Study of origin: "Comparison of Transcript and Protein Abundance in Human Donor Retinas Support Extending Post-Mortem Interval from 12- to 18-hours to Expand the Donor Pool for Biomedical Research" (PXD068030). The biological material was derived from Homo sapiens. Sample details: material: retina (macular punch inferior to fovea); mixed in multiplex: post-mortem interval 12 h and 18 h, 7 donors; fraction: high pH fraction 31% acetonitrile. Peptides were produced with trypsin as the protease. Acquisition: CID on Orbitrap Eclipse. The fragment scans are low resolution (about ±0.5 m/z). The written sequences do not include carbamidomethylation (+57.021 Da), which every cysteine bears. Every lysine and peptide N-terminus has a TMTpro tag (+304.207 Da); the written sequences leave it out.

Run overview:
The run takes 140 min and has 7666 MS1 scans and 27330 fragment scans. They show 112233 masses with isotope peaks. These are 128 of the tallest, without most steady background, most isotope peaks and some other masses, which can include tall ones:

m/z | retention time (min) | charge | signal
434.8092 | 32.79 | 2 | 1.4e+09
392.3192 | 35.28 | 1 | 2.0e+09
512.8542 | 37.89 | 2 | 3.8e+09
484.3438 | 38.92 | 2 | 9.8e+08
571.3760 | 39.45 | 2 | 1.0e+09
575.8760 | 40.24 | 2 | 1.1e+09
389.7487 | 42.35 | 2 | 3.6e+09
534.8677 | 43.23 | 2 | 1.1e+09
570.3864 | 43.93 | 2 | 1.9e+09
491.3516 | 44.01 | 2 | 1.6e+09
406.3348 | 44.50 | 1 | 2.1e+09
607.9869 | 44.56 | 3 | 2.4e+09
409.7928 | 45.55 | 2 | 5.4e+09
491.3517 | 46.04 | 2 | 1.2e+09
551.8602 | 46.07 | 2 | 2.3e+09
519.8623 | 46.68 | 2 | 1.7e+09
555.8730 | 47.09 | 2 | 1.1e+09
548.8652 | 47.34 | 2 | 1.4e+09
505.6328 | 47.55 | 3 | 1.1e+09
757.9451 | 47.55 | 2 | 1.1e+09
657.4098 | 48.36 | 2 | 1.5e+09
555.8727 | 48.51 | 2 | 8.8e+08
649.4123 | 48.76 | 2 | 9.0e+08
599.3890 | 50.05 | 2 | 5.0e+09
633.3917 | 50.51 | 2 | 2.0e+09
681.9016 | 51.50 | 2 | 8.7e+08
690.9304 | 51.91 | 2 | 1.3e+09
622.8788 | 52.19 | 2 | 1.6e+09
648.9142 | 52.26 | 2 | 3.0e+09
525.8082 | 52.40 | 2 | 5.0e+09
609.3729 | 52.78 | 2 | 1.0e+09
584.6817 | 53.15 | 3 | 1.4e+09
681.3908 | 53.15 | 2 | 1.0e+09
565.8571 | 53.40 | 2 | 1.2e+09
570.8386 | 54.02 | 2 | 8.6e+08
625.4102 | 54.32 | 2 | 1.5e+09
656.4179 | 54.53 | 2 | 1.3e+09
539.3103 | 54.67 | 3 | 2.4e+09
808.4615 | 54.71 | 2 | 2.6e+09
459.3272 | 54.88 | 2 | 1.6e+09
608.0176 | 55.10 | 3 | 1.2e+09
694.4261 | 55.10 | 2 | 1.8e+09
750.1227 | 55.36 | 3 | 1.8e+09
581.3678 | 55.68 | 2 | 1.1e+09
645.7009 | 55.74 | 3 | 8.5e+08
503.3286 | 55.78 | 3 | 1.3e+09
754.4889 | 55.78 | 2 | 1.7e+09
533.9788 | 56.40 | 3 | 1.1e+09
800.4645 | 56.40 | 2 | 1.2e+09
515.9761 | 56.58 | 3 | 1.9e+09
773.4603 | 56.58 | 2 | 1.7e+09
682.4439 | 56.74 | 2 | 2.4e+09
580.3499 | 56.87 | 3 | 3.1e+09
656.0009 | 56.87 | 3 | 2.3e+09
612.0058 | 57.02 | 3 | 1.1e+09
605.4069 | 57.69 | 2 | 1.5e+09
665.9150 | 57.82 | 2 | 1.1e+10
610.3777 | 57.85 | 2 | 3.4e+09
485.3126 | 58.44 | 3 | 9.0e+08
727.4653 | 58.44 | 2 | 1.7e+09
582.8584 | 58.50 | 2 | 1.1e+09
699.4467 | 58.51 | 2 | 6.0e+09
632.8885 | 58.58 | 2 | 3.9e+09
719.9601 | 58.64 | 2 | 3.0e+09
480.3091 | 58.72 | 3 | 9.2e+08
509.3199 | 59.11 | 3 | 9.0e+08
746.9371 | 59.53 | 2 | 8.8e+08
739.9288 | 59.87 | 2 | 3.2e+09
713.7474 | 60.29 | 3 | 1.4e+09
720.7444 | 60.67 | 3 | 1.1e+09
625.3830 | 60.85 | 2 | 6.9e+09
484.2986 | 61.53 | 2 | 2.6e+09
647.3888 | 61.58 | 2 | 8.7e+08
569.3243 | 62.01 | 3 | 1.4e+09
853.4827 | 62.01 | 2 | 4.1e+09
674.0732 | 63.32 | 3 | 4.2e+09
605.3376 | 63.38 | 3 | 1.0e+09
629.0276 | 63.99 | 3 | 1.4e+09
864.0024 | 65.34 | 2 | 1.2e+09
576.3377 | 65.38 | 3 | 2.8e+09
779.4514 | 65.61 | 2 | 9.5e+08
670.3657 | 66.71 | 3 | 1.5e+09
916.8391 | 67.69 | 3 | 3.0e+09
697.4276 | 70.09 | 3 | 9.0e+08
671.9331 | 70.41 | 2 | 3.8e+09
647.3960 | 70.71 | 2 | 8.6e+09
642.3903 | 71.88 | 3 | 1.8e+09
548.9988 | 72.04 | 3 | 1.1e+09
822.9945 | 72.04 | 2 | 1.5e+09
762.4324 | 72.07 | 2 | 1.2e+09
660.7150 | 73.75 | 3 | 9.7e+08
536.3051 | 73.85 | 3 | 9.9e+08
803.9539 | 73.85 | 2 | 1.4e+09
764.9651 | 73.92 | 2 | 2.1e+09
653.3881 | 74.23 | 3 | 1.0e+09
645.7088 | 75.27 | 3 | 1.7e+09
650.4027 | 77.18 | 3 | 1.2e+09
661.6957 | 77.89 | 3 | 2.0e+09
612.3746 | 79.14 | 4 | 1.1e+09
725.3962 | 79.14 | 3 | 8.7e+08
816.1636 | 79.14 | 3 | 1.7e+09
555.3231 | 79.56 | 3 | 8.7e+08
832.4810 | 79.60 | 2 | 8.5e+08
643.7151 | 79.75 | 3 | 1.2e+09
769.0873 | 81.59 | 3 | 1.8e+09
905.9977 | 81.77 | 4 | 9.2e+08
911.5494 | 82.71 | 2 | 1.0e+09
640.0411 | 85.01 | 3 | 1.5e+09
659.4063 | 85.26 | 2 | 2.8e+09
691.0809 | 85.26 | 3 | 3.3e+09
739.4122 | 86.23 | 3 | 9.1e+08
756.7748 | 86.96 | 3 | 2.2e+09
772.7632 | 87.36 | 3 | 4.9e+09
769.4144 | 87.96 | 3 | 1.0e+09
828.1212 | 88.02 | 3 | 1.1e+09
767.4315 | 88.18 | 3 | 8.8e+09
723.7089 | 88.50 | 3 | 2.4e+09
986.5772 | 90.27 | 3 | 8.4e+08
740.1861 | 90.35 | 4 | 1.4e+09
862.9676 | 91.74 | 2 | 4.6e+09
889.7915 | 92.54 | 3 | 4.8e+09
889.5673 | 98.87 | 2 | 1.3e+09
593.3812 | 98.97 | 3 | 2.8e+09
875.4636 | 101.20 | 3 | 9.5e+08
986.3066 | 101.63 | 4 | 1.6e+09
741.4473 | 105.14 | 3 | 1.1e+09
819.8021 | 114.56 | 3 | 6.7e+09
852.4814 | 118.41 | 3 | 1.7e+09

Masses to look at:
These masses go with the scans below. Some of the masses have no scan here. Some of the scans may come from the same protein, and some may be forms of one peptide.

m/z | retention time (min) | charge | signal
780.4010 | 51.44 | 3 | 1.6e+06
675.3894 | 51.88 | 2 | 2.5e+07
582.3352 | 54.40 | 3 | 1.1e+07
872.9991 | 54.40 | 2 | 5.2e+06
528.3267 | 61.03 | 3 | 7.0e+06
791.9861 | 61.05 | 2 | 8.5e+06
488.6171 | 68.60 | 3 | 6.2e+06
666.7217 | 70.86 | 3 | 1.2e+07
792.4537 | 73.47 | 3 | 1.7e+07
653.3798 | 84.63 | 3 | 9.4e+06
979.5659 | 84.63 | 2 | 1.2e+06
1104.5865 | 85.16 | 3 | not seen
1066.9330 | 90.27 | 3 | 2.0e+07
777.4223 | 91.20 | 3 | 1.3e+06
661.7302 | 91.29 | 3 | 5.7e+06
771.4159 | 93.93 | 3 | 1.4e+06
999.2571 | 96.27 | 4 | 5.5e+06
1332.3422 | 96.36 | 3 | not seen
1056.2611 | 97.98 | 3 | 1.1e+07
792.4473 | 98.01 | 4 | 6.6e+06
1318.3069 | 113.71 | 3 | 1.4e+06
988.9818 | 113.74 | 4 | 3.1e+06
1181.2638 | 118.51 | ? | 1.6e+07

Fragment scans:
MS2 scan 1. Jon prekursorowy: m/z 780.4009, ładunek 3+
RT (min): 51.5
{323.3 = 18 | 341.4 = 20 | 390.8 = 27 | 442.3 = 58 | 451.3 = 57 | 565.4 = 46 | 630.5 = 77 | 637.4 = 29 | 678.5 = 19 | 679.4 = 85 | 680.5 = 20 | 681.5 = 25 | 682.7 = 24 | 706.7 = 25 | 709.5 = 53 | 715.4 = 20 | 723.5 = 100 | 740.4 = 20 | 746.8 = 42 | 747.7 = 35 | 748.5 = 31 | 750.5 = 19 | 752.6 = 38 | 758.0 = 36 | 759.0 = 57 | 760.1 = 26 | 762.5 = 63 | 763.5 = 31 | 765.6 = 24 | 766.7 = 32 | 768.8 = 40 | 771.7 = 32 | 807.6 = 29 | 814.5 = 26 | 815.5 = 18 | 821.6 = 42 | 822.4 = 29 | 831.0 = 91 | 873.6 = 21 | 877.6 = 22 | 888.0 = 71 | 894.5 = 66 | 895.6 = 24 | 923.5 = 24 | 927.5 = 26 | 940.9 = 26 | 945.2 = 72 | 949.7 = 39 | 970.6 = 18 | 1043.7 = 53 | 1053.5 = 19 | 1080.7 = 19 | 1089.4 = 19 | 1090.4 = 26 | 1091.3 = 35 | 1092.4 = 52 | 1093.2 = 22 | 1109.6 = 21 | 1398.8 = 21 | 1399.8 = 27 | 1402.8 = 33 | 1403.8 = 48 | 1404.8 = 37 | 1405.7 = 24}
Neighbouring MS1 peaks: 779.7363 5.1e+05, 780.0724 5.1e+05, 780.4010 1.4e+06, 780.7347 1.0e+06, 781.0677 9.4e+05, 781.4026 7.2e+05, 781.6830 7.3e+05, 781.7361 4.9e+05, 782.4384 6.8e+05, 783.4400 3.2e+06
Fragment matches: 451.3 = y1 +K; 565.4 = y2 +N; 679.4 = y3 +N; 807.6 = y4 +Q; 894.5 = y5 +S; 1080.7 = y6 +W; 678.5 = y8^2 +CD; 706.7 = y9^2 +G; 949.7 = y14^2; 442.3 = b1 +H; 681.5 = b4 +PAA; 341.4 = b4^2; 390.8 = b5^2 +V; 927.5 = b6 +F; 630.5 = b9^2 +GCD; 723.5 = b10^2 +W; 766.7 = b11^2 +S; 831.0 = b12^2 +Q; 888.0 = b13^2 +N; 945.2 = b14^2 +N; 877.6 = y5-NH3; 762.5 = b5-H2O; 758.0 = b11-H2O^2; 680.5 = y3 13C; 763.5 = b5-H2O 13C; 895.6 = y5 13C
Best candidate: HPAAVFGCDWSQNNK
Confidence: 99%
Other contenders: none found
Source protein: WD repeat-containing protein 17 (WDR17, Q8IZU2)

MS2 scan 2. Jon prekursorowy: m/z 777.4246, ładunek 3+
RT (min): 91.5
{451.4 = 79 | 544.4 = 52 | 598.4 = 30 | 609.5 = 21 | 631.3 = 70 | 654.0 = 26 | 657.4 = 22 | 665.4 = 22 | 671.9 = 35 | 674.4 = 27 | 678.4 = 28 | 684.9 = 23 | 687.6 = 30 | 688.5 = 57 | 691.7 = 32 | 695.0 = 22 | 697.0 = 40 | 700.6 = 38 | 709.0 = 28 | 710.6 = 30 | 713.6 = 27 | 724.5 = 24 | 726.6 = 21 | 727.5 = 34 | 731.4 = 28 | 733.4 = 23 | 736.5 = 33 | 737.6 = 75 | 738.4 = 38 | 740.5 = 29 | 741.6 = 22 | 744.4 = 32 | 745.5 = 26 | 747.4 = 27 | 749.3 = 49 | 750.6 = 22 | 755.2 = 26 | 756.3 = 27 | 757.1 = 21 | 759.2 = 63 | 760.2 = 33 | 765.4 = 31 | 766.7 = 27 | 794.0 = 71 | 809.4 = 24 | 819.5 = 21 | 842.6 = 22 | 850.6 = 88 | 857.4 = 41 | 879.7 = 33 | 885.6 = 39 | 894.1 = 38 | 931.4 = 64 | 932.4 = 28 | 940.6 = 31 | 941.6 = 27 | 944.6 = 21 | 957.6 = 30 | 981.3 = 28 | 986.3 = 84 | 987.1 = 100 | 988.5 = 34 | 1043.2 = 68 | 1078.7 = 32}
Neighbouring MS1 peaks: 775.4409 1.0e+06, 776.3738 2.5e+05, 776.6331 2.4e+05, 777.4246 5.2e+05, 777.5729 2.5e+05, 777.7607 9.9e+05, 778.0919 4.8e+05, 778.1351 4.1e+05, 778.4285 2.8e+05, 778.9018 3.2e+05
Fragment matches: 544.4 = y5; 631.3 = y6 +S; 744.4 = y7 +L; 857.4 = y8 +L; 671.9 = y12^2; 700.6 = y13^2 +G; 931.4 = b6; 988.5 = b7 +G; 737.6 = b11^2; 794.0 = b12^2 +L; 850.6 = b13^2 +L; 894.1 = b14^2 +S; 1043.2 = b17^2 +NAL; 1078.7 = b18^2 +A; 932.4 = b6 13C
Best candidate: QLAAGWGPCEVLLSNALAR
Confidence: 90%
Other contenders: none found
Source protein: Lysosomal alpha-mannosidase (MAN2B1, O00754)

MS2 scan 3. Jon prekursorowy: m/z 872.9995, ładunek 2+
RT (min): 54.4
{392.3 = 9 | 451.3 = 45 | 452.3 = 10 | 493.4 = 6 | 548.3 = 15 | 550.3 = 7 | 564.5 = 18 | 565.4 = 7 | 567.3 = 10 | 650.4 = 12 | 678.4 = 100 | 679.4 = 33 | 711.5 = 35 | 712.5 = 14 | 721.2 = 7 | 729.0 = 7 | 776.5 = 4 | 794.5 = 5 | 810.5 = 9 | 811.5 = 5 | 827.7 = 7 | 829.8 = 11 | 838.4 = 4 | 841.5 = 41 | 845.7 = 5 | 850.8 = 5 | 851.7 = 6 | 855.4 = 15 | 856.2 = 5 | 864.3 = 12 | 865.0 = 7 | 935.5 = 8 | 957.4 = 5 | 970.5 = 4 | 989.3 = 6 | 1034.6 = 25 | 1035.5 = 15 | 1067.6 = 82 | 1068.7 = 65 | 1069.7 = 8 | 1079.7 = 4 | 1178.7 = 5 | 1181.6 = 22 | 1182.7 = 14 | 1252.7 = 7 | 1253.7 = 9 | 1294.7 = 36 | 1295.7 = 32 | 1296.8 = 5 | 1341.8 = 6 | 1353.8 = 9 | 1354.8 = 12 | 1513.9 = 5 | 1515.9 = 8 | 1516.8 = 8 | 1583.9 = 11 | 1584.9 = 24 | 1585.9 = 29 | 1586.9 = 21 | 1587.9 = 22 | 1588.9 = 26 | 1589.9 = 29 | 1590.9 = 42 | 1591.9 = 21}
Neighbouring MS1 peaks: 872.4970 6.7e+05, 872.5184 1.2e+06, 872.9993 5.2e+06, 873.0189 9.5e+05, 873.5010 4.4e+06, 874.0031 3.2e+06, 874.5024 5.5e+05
Fragment matches: 451.3 = y1 +K; 564.5 = y2 +I; 711.5 = y3 +F; 810.5 = y4 +V; 970.5 = y5 +C; 1067.6 = y6 +P; 1252.7 = y8 +GQ; 1353.8 = y9 +T; 392.3 = b1 +S; 493.4 = b2 +T; 550.3 = b3 +G; 678.4 = b4 +Q; 935.5 = b6 +PC; 1034.6 = b7 +V; 1181.6 = b8 +F; 1294.7 = b9 +I; 1178.7 = y7-NH3; 650.4 = a4; 864.3 = p-H2O^2; 452.3 = y1 13C; 565.4 = y2 13C; 679.4 = b4 13C; 712.5 = y3 13C; 811.5 = y4 13C; 1035.5 = b7 13C; 1068.7 = y6 13C; 1182.7 = b8 13C; 1295.7 = b9 13C
Best candidate: STGQPCVFIK
Confidence: 99%
Other contenders: none found
Source protein: Sodium/potassium-transporting ATPase subunit beta-2 (ATP1B2, P14415)

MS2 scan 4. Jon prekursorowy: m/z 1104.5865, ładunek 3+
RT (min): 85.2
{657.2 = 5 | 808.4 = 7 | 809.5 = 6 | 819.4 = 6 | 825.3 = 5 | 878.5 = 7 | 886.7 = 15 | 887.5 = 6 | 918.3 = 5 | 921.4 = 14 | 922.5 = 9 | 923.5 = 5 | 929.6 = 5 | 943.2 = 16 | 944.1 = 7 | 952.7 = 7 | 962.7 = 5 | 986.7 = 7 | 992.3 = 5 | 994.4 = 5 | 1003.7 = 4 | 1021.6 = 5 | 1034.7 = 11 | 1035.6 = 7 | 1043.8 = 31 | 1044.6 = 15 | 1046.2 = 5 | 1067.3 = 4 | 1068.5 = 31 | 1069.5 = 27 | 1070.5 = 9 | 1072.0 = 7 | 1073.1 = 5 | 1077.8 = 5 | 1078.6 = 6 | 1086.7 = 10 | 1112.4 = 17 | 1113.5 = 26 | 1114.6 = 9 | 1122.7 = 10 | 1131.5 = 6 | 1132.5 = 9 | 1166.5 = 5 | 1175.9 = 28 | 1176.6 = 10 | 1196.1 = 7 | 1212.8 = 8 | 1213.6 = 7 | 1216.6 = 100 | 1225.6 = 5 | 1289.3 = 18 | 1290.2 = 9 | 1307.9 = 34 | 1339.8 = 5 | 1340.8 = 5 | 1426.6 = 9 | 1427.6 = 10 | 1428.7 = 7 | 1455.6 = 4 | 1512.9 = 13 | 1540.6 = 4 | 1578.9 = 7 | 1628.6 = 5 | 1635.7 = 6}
Fragment matches: 918.3 = y8; 1112.4 = y10 +PP; 1225.6 = y11 +I; 1339.8 = y12 +N; 1426.6 = y13 +S; 808.4 = b4; 921.4 = b5 +I; 1068.5 = b6 +F; 943.2 = b14^2; 986.7 = b15^2 +S; 1043.8 = b16^2 +N; 1034.7 = b16-H2O^2; 1113.5 = y21-NH3^2 or y21-H2O^2; 922.5 = b5 13C
Best candidate: NFQNIFPPSATLHLSNIPPSVAEEDLR isolated at M+1
Confidence: 70%
Other contenders: NFQNIFPPSATLHLSN[Deamidated]IPPSVAEEDLR, 15%; something unlisted, 15%
The extra dalton could be deamidation or an isotope peak.
Source protein: Polypyrimidine tract-binding protein 2 (PTBP2, Q9UKA9)

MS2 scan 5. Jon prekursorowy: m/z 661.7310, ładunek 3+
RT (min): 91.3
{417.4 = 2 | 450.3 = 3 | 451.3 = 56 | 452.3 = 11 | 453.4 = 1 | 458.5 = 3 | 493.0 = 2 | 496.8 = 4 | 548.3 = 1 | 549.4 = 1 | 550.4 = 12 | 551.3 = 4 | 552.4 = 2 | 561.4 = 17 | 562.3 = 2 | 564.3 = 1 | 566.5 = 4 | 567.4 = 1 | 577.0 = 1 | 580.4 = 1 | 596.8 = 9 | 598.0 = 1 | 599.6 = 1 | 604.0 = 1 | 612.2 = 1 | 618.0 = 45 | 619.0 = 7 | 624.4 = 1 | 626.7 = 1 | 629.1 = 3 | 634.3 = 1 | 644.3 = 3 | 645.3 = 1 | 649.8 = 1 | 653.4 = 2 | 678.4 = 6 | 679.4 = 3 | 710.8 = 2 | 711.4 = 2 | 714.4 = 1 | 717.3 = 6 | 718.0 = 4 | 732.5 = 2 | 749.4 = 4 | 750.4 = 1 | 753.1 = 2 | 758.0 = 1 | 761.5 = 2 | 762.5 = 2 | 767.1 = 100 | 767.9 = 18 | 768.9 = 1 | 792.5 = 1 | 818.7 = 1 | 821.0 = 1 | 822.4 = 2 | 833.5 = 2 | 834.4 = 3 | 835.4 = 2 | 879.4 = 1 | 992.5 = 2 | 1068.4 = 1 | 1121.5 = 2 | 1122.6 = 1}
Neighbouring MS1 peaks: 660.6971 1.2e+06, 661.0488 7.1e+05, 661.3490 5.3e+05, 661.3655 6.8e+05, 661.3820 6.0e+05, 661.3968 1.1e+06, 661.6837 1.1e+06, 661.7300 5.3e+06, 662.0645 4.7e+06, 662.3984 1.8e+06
Fragment matches: 451.3 = y1 +K; 550.4 = y2 +V; 678.4 = y3 +Q; 749.4 = y4 +A; 992.5 = b7; 561.4 = b8^2 +E; 618.0 = b9^2 +L; 717.3 = b11^2 +AQ; 767.1 = b12^2 +V; 644.3 = b10-H2O^2; 551.3 = y2 13C; 679.4 = y3 13C; 750.4 = y4 13C
Best candidate: FADALGLELAQVK
Confidence: 99%
Other contenders: none found
Source protein: Protein phosphatase 1 regulatory subunit 3D (PPP1R3D, O95685)

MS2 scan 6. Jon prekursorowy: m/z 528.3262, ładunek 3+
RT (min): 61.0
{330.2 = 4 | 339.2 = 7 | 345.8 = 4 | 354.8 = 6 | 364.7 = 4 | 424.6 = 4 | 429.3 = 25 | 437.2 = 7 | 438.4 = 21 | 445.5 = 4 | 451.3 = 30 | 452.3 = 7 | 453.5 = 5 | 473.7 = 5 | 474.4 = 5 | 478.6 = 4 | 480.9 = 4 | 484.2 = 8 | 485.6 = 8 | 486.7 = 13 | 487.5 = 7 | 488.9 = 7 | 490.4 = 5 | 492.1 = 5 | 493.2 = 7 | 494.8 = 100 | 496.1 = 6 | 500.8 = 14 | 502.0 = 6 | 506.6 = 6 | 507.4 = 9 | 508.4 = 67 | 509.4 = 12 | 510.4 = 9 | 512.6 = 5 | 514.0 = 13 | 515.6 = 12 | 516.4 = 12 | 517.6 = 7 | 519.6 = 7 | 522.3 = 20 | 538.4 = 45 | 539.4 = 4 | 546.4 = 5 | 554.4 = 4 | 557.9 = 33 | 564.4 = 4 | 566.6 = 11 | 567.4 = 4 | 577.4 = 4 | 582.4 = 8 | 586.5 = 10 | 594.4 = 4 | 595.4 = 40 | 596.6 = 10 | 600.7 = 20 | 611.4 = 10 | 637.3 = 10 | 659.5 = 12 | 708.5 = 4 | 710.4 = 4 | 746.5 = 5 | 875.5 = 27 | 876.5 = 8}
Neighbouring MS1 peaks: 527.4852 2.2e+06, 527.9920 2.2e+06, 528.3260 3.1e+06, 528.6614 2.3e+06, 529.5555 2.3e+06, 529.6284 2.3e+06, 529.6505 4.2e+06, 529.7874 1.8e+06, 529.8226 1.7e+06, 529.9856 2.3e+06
Fragment matches: 451.3 = y1 +K; 508.4 = y2 +G; 595.4 = y3 +S; 708.5 = y4 +L; 354.8 = y4^2; 546.4 = b2 +LQ; 659.5 = b3 +I; 746.5 = b4 +S; 875.5 = b5 +E; 438.4 = b5^2; 494.8 = b6^2 +L; 538.4 = b7^2 +S; 490.4 = y2-H2O; 577.4 = y3-H2O; 429.3 = b5-H2O^2; 557.9 = b8-H2O^2; 452.3 = y1 13C; 509.4 = y2 13C; 876.5 = b5 13C
Best candidate: LQISELSGK
Confidence: 99%
Other contenders: none found
Source protein: Microtubule cross-linking factor 1 (MTCL1, Q9Y4B5)

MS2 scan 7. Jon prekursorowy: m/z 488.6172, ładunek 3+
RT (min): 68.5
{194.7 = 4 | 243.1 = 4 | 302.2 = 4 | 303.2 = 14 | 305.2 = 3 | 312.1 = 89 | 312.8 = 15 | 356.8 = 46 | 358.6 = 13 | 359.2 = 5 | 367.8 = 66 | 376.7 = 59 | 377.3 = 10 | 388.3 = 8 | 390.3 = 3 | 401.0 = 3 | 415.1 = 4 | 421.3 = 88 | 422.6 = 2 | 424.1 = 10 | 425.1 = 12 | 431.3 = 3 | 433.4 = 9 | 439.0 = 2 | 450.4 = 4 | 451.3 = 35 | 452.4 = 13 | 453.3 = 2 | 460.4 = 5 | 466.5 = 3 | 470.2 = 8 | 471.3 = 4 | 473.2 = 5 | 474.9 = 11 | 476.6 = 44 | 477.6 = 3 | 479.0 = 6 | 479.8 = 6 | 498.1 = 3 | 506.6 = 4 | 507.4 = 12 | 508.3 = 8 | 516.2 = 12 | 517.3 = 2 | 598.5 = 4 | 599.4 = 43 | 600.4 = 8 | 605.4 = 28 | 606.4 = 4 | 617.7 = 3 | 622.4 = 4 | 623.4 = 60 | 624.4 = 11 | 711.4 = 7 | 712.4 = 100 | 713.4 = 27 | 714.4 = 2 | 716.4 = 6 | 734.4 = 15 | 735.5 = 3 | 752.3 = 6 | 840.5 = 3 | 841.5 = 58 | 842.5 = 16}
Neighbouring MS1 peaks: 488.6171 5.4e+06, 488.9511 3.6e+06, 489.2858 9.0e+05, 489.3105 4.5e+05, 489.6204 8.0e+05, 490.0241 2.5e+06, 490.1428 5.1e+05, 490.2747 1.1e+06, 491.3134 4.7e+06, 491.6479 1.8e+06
Fragment matches: 451.3 = y1 +K; 508.3 = y2 +G; 623.4 = y3 +D; 312.1 = y3^2; 752.3 = y4 +E; 376.7 = y4^2; 433.4 = y5^2 +L; 599.4 = b2 +FF; 712.4 = b3 +L; 356.8 = b3^2; 841.5 = b4 +E; 421.3 = b4^2; 605.4 = y3-H2O; 734.4 = y4-H2O; 600.4 = b2 13C; 624.4 = y3 13C; 713.4 = b3 13C; 735.5 = y4-H2O 13C; 842.5 = b4 13C
Best candidate: FFLEDGK
Confidence: 99%
Other contenders: none found
Source protein: WD repeat-containing protein 17 (WDR17, Q8IZU2)

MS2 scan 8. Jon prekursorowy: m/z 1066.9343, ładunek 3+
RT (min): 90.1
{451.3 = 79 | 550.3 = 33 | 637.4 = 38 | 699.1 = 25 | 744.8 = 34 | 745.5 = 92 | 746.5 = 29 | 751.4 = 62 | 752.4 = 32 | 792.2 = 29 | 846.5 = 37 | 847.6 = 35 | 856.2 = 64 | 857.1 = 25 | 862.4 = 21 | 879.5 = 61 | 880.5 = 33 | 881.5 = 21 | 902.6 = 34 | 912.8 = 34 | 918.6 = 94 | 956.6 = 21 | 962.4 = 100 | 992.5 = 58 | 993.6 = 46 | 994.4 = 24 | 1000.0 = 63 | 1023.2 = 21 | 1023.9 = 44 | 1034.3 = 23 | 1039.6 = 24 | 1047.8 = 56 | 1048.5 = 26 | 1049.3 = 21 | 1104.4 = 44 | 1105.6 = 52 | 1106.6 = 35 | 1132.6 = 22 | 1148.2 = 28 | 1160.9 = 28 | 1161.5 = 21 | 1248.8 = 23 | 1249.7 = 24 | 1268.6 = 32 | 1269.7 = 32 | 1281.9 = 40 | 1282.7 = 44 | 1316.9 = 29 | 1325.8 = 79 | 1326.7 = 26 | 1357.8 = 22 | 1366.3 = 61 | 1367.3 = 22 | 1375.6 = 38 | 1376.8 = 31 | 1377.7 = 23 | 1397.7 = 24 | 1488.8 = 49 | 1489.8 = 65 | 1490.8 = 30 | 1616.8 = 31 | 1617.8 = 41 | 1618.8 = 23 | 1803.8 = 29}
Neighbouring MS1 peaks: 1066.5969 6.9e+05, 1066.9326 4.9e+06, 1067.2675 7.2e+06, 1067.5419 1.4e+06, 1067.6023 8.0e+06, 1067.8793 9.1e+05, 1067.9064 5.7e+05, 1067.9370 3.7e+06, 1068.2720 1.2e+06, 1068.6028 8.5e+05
Fragment matches: 451.3 = y1 +K; 550.3 = y2 +V; 637.4 = y3 +S; 751.4 = y4 +N; 879.5 = y5 +Q; 992.5 = y6 +L; 1105.6 = y7 +L; 1268.6 = y8 +Y; 699.1 = y9^2 +Q; 792.2 = y11^2 +N[Deamidated]A; 856.2 = y12^2 +Q; 912.8 = y13^2 +I; 1034.3 = y15^2 +DQ; 745.5 = b4; 846.5 = b5 +T; 1132.6 = b8 +GTQ; 1375.6 = b10 +DQ; 1488.8 = b11 +I; 744.8 = b11^2; 1616.8 = b12 +Q; 1047.8 = b16^2; 1104.4 = b17^2 +L; 1160.9 = b18^2 +L; 1281.9 = b20^2 +QN; 862.4 = y5-NH3; 1357.8 = b10-H2O; 746.5 = b4 13C; 752.4 = y4 13C; 880.5 = y5 13C; 993.6 = y6 13C; 1106.6 = y7 13C; 1269.7 = y8 13C; 1376.8 = b10 13C
Best candidate: IITITGTQDQIQN[Deamidated]AQYLLQNSVK
Confidence: 45%
Other contenders: IITITGTQDQIQNAQ[Deamidated]YLLQNSVK, 40%; IITITGTQDQIQ[Deamidated]NAQYLLQNSVK, 5%
The fragments leave the site open.
Source protein: Heterogeneous nuclear ribonucleoprotein K (HNRNPK, P61978)

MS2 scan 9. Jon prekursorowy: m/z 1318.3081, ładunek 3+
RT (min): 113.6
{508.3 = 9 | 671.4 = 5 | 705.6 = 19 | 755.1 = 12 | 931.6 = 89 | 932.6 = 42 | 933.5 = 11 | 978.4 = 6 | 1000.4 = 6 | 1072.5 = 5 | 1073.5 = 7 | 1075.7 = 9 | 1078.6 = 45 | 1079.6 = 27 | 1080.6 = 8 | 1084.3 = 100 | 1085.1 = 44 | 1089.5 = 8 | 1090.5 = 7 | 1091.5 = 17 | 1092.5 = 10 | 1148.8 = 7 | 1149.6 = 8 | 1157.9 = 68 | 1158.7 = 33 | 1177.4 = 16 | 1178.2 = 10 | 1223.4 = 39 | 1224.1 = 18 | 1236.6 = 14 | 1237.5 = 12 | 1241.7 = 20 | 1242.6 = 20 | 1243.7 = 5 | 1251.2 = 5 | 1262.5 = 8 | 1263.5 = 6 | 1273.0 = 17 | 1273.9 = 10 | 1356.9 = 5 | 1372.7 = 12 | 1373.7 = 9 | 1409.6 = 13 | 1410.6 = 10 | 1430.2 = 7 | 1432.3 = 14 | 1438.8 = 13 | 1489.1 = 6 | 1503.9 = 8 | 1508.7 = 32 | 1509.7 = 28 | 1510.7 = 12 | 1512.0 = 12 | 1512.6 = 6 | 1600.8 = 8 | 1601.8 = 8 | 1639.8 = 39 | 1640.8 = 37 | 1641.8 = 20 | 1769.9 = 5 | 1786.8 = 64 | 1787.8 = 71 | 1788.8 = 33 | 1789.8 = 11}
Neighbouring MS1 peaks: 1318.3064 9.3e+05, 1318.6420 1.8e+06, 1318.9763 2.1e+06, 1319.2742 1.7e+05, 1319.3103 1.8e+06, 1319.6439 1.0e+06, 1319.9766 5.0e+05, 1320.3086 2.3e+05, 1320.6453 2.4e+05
Fragment matches: 508.3 = y2 +GK; 671.4 = y3 +Y; 931.6 = y5 +PY; 1078.6 = y6 +F; 1241.7 = y7 +Y; 1372.7 = y8 +M; 1600.8 = y10 +DL; 1000.4 = y14^2; 1084.3 = y16^2 +PA; 1157.9 = y17^2 +F; 1223.4 = y18^2 +M; 1273.0 = y19^2 +V; 978.4 = b6; 1091.5 = b7 +L; 1262.5 = b9 +GN; 1409.6 = b10 +F; 705.6 = b10^2; 1508.7 = b11 +V; 755.1 = b11^2; 1639.8 = b12 +M; 1786.8 = b13 +F; 1177.4 = b19^2; 1356.9 = b22^2 +DLM; 1512.0 = b24^2 +YF; 1073.5 = b7-H2O; 1769.9 = b13-NH3; 932.6 = y5 13C; 1079.6 = y6 13C; 1092.5 = b7 13C; 1263.5 = b9 13C; 1373.7 = y8 13C; 1410.6 = b10 13C; 1509.7 = b11 13C; 1601.8 = y10 13C; 1640.8 = b12 13C; 1787.8 = b13 13C
Best candidate: DEDAENLGNFVMFPANGNIDLMYFPYYGK
Confidence: 99%
Other contenders: none found
Source protein: Sodium/potassium-transporting ATPase subunit beta-2 (ATP1B2, P14415)

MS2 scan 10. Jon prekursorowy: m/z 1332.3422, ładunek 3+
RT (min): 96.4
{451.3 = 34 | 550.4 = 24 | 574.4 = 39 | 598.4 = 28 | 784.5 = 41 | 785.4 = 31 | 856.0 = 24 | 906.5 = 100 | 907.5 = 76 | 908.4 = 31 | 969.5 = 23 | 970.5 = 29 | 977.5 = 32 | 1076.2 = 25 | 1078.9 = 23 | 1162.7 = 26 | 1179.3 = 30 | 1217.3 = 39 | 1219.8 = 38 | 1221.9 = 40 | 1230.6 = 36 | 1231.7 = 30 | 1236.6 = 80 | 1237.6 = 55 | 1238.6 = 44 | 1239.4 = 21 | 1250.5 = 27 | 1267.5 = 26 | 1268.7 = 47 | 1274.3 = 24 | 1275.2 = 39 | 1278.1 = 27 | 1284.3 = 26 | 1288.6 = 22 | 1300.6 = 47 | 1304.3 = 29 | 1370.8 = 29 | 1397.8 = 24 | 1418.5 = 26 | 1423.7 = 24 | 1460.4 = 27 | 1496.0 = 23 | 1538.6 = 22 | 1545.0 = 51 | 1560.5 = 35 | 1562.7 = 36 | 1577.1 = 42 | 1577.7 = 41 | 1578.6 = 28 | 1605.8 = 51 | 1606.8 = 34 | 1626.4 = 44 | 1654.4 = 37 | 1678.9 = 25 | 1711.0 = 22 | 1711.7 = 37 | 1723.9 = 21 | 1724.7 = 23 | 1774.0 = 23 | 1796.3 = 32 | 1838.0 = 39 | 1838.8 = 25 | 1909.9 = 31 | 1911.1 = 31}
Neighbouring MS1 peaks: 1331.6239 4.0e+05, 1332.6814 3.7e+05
Fragment matches: 451.3 = y1 +K; 550.4 = y2 +V; 906.5 = y5 +PCV; 977.5 = y6 +A; 1236.6 = y9 +GSD; 1078.9 = y18^2; 1217.3 = y20^2 +YL; 1577.1 = y27^2; 574.4 = b3 +VGL; 784.5 = b5 +PI; 969.5 = b7 +GQ; 1230.6 = b10 +GGF; 1723.9 = b14; 1221.9 = b21^2; 1231.7 = b10 13C; 1237.6 = y9 13C; 1724.7 = b14 13C
Best candidate: VGLPIGQGGFGCIYLADMNSSESVGSDAPCVVK isolated at M+2
Confidence: 85%
Other contenders: something unlisted, 15%
Source protein: Serine/threonine-protein kinase VRK1 (VRK1, Q99986)

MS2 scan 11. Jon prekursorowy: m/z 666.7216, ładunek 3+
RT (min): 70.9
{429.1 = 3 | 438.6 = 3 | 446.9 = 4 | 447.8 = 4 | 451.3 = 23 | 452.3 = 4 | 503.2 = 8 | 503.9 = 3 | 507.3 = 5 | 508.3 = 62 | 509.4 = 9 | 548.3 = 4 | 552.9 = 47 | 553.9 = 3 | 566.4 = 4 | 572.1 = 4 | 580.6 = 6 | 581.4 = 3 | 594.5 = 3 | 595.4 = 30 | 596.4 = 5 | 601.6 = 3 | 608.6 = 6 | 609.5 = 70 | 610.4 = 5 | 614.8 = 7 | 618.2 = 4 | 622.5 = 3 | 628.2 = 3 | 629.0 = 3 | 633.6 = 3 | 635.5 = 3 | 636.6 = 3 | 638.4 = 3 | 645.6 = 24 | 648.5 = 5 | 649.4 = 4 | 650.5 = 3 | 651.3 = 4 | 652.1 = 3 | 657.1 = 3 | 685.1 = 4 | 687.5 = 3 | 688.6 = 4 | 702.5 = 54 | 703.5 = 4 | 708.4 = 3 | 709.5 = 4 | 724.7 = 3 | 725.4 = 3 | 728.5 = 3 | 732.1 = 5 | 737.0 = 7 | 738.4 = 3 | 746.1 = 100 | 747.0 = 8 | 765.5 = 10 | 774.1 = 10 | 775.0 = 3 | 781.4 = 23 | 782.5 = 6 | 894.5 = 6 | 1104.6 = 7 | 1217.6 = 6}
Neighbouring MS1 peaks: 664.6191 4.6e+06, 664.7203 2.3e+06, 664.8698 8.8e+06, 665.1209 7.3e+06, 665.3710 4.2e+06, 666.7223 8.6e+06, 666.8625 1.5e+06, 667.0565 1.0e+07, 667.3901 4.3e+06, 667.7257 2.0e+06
Fragment matches: 451.3 = y1 +K; 508.3 = y2 +G; 595.4 = y3 +S; 781.4 = y4 +W; 894.5 = y5 +L; 1104.6 = b8; 552.9 = b8^2; 1217.6 = b9 +L; 609.5 = b9^2; 702.5 = b10^2 +W; 746.1 = b11^2 +S; 765.5 = b12-H2O^2; 507.3 = a2; 452.3 = y1 13C; 509.4 = y2 13C; 596.4 = y3 13C; 782.5 = y4 13C
Best candidate: TEATQGLVLWSGK
Confidence: 99%
Other contenders: none found
Source protein: Agrin (AGRN, O00468)

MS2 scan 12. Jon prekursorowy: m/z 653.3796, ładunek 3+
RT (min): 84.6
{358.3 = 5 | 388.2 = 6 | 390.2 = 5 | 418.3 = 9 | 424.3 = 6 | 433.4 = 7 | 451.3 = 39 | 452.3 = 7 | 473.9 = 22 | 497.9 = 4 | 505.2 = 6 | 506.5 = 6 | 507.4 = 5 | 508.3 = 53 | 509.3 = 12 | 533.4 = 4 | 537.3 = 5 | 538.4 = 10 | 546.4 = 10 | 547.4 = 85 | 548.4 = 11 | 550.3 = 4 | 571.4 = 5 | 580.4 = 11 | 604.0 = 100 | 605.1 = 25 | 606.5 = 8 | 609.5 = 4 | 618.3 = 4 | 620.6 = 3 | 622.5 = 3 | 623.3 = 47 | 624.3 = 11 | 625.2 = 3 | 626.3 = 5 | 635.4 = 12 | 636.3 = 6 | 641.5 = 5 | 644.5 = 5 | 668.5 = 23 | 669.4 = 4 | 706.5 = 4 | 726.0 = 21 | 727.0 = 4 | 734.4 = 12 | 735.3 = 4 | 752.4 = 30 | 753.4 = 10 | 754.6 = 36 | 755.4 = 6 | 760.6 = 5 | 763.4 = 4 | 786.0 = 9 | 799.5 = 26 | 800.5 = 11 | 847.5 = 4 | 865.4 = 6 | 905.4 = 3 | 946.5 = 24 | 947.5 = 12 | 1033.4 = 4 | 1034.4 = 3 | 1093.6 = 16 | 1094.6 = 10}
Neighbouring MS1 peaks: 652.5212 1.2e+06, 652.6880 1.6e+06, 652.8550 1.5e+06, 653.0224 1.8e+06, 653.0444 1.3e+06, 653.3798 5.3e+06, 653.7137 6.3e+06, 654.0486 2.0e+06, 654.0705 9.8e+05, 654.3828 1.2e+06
Compared with scan 7, this peptide measures about 494.29 Da heavier. Shared peaks include that scan's y1, y2, y3 and y4. Shifted by that mass, divided by the ion's charge: that scan's b2 to 1093.6 (b7 here), b3^2 to 604.0 (b8^2 here), b4^2 to 668.5 (b9^2 here).
Fragment matches: 451.3 = y1 +K; 508.3 = y2 +G; 623.3 = y3 +D; 752.4 = y4 +E; 865.4 = y5 +L; 580.4 = y7^2 +FF; 418.3 = b1 +I; 546.4 = b2 +Q; 799.5 = b5 +GPV; 946.5 = b6 +F; 473.9 = b6^2; 1093.6 = b7 +F; 547.4 = b7^2; 604.0 = b8^2 +L; 668.5 = b9^2 +E; 726.0 = b10^2 +D; 754.6 = b11^2 +G; 734.4 = y4-H2O; 847.5 = y5-H2O; 538.4 = b7-H2O^2; 390.2 = a1; 452.3 = y1 13C; 509.3 = y2 13C; 624.3 = y3 13C; 735.3 = y4-H2O 13C; 753.4 = y4 13C; 800.5 = b5 13C; 947.5 = b6 13C; 1094.6 = b7 13C
Best candidate: IQGPVFFLEDGK
Confidence: 99%
Other contenders: none found
Source protein: WD repeat-containing protein 17 (WDR17, Q8IZU2)

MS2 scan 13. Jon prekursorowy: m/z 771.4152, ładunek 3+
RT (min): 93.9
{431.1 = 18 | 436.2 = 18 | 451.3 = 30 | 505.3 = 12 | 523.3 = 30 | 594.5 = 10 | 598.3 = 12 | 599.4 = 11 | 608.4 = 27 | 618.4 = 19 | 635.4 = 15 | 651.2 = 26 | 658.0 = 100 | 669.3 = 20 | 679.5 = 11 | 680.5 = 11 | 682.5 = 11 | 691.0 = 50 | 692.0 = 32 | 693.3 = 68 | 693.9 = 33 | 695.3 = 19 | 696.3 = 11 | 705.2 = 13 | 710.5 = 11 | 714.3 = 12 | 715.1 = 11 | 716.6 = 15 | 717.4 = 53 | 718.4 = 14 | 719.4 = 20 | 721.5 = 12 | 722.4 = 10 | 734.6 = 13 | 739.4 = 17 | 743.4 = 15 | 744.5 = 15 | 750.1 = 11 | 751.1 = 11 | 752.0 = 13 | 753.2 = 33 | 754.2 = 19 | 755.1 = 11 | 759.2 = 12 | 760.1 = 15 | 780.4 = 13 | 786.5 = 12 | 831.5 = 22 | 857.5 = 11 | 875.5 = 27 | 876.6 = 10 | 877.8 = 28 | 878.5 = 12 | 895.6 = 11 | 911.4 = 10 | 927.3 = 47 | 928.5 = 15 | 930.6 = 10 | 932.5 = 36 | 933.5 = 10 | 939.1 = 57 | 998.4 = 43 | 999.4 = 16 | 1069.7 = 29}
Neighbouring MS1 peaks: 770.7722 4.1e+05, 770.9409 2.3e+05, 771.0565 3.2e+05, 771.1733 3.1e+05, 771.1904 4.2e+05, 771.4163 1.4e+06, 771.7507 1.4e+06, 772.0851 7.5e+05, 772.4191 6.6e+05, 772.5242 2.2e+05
Fragment matches: 436.2 = y3 +NFR; 523.3 = y4 +S; 651.2 = y5 +Q; 780.4 = y6 +E; 927.3 = y7 +F; 998.4 = y8 +A; 691.0 = y11^2 +PWV; 719.4 = y12^2 +G; 505.3 = b2 +SI; 618.4 = b3 +I; 717.4 = b4 +V; 875.5 = b6 +SA; 932.5 = b7 +G; 608.4 = b9^2 +PW; 658.0 = b10^2 +V; 693.3 = b11^2 +A; 831.5 = b13^2 +FE; 939.1 = b15^2 +QS; 1069.7 = b17^2 +NF; 786.5 = b5-H2O; 857.5 = b6-H2O; 718.4 = b4 13C; 876.6 = b6 13C; 928.5 = y7 13C; 933.5 = b7 13C; 999.4 = y8 13C
Best candidate: SIIVSAGPWVAFEQSNFR
Confidence: 99%
Other contenders: none found
Source protein: Beta-crystallin B1 (CRYBB1, P53674)

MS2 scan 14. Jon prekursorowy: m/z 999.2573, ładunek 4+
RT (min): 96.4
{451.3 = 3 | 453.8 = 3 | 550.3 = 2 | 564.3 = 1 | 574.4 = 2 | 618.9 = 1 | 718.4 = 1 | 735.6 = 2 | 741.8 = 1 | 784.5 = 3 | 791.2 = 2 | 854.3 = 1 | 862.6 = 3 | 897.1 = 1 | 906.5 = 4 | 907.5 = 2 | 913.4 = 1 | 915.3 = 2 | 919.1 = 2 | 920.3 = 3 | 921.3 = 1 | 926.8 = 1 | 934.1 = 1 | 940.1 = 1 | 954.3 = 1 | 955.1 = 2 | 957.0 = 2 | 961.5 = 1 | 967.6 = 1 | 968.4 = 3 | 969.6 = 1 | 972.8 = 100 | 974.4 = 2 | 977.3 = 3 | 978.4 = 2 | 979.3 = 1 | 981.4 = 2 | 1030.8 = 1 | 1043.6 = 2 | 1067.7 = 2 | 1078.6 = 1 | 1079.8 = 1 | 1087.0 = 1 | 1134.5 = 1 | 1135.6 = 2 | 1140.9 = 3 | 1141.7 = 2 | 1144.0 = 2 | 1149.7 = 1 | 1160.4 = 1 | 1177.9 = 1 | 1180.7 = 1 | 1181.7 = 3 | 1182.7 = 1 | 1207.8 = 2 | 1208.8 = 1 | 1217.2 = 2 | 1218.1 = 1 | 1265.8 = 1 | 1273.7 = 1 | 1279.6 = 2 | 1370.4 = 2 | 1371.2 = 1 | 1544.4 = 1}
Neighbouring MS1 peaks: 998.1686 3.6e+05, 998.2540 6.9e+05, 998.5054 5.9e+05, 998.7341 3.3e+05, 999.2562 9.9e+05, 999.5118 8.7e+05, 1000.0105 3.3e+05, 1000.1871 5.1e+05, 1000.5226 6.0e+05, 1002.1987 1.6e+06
Fragment matches: 451.3 = y1 +K; 550.3 = y2 +V; 906.5 = y5 +PCV; 453.8 = y5^2; 920.3 = y15^2; 1135.6 = y19^2; 784.5 = b5; 862.6 = b14^2; 907.5 = y5 13C
Best candidate: VGLPIGQGGFGCIYLADMNSSESVGSDAPCVVK isolated at M+1
Confidence: 90%
Other contenders: none found
Source protein: Serine/threonine-protein kinase VRK1 (VRK1, Q99986)

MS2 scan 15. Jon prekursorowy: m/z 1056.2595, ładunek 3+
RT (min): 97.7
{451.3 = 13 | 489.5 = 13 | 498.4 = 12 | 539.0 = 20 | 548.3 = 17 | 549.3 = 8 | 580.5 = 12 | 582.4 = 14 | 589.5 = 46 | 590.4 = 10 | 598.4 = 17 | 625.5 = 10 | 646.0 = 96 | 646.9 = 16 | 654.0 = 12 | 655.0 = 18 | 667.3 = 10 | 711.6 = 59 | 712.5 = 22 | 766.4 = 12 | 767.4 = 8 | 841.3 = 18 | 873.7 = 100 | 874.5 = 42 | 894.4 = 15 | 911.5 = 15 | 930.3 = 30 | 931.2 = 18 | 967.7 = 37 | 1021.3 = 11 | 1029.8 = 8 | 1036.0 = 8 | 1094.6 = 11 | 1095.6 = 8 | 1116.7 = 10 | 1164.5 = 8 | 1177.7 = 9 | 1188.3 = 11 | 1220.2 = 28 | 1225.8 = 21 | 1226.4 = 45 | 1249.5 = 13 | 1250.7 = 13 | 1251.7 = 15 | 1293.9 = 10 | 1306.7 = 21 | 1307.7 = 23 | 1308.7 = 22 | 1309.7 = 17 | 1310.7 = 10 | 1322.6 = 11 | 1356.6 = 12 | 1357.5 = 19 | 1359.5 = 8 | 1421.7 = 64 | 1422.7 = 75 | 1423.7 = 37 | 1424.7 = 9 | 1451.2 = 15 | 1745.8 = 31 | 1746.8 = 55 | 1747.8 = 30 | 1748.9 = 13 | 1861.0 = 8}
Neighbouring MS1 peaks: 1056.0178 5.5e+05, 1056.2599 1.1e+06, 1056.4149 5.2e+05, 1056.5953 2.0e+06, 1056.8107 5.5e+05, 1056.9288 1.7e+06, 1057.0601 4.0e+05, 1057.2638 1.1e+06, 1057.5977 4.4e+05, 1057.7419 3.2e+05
Fragment matches: 451.3 = y1 +K; 582.4 = y2 +M; 1249.5 = y9; 625.5 = y9^2; 1306.7 = y10 +G; 654.0 = y10^2; 1745.8 = y15; 873.7 = y15^2; 930.3 = y16^2 +I; 1307.7 = y24^2; 667.3 = b4; 766.4 = b5 +V; 894.4 = b6 +Q; 498.4 = b7^2 +T; 1094.6 = b8 +V; 598.4 = b9^2 +T; 1421.7 = b11 +LI; 711.6 = b11^2; 1861.0 = b16; 1177.7 = b9-H2O; 1095.6 = b8 13C
Best candidate: FTGGVQTVTLIPGDGIGPEISAAVMK
Confidence: 90%
Other contenders: none found
Source protein: Isocitrate dehydrogenase [NAD] subunit alpha, mitochondrial (IDH3A, P50213)

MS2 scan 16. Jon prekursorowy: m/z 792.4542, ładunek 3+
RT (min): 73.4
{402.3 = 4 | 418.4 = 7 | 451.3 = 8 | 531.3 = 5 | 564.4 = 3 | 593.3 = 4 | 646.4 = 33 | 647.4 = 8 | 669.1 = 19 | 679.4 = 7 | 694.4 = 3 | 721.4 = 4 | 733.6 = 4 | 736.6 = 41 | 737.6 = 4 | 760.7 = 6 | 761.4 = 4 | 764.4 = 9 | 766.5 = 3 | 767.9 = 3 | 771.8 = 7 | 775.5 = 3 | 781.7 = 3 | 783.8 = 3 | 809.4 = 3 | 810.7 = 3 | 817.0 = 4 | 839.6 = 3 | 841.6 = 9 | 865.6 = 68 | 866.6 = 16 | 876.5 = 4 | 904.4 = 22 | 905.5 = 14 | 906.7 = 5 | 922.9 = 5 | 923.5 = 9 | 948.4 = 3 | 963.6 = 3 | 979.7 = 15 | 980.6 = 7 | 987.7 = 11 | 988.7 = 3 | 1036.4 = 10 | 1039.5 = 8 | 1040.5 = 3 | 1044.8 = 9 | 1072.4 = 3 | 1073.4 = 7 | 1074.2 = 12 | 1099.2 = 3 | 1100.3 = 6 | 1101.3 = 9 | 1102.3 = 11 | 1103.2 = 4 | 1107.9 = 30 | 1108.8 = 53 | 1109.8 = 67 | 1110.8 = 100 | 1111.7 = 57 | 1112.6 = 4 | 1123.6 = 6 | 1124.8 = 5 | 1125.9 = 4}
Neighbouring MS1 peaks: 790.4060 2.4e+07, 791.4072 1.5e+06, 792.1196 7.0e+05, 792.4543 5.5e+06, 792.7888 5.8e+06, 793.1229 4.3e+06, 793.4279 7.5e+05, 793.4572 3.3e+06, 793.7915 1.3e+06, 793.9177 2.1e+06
Fragment matches: 402.3 = y3 +NLR; 694.4 = y5 +YE; 904.4 = y7 +PL; 669.1 = y8^2 +K; 733.6 = y9^2 +E; 865.6 = y11^2 +YT; 979.7 = y13^2 +LD; 418.4 = b1 +L; 646.4 = b3 +LD; 809.4 = b4 +Y; 1039.5 = b6 +TE; 736.6 = b7^2 +K; 841.6 = b9^2 +PL; 987.7 = b11^2 +YE; 1044.8 = b12^2 +N; 1101.3 = b13^2 +L; 647.4 = b3 13C; 905.5 = y7 13C; 1040.5 = b6 13C
Best candidate: LLDYTEKPLYENLR
Confidence: 99%
Other contenders: none found
Source protein: Serine/threonine-protein kinase VRK1 (VRK1, Q99986)

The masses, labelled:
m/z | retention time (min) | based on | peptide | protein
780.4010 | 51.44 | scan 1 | HPAAVFGCDWSQNNK | WDR17
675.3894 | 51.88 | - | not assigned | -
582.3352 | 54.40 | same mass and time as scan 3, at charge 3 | STGQPCVFIK | ATP1B2
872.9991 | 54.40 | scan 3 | STGQPCVFIK | ATP1B2
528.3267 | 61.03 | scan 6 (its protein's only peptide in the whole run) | LQISELSGK | MTCL1 (rests on one peptide)
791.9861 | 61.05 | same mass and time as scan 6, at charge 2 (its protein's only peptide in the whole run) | LQISELSGK | MTCL1 (rests on one peptide)
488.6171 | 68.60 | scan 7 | FFLEDGK | WDR17
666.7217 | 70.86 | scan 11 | TEATQGLVLWSGK | AGRN
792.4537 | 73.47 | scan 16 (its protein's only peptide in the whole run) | LLDYTEKPLYENLR | VRK1 (rests on one peptide)
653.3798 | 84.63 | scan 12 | IQGPVFFLEDGK | WDR17
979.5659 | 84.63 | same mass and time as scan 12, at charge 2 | IQGPVFFLEDGK | WDR17
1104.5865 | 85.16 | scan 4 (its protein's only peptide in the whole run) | NFQNIFPPSATLHLSNIPPSVAEEDLR isolated at M+1 (uncertain) | PTBP2 (rests on one peptide)
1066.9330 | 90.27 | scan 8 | IITITGTQDQIQN[Deamidated]AQYLLQNSVK (site uncertain) | HNRNPK
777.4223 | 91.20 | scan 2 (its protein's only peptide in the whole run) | QLAAGWGPCEVLLSNALAR | MAN2B1 (rests on one peptide)
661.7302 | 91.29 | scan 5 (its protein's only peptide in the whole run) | FADALGLELAQVK | PPP1R3D (rests on one peptide)
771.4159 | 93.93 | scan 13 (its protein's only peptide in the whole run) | SIIVSAGPWVAFEQSNFR | CRYBB1 (rests on one peptide)
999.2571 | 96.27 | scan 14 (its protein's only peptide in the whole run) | VGLPIGQGGFGCIYLADMNSSESVGSDAPCVVK isolated at M+1 | VRK1 (rests on one peptide)
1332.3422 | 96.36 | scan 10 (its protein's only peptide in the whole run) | VGLPIGQGGFGCIYLADMNSSESVGSDAPCVVK isolated at M+2 | VRK1 (rests on one peptide)
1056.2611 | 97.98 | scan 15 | FTGGVQTVTLIPGDGIGPEISAAVMK | IDH3A
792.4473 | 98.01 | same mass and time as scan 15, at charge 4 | FTGGVQTVTLIPGDGIGPEISAAVMK | IDH3A
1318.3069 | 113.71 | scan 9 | DEDAENLGNFVMFPANGNIDLMYFPYYGK | ATP1B2
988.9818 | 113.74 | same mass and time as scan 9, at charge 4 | DEDAENLGNFVMFPANGNIDLMYFPYYGK | ATP1B2
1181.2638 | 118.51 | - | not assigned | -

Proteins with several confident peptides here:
- Scans 1, 7 and 12: 3 peptides of WD repeat-containing protein 17 (WDR17, Q8IZU2). These scans cover residues 520-534 and 1282-1293 of its 1322 residues.
- Scans 3 and 9: 2 peptides of Sodium/potassium-transporting ATPase subunit beta-2 (ATP1B2, P14415). These scans cover residues 172-181 and 205-233 of its 290 residues.
- Scans 10, 14 and 16: 2 peptides of Serine/threonine-protein kinase VRK1 (VRK1, Q99986). These scans cover residues 39-71 and 308-321 of its 396 residues.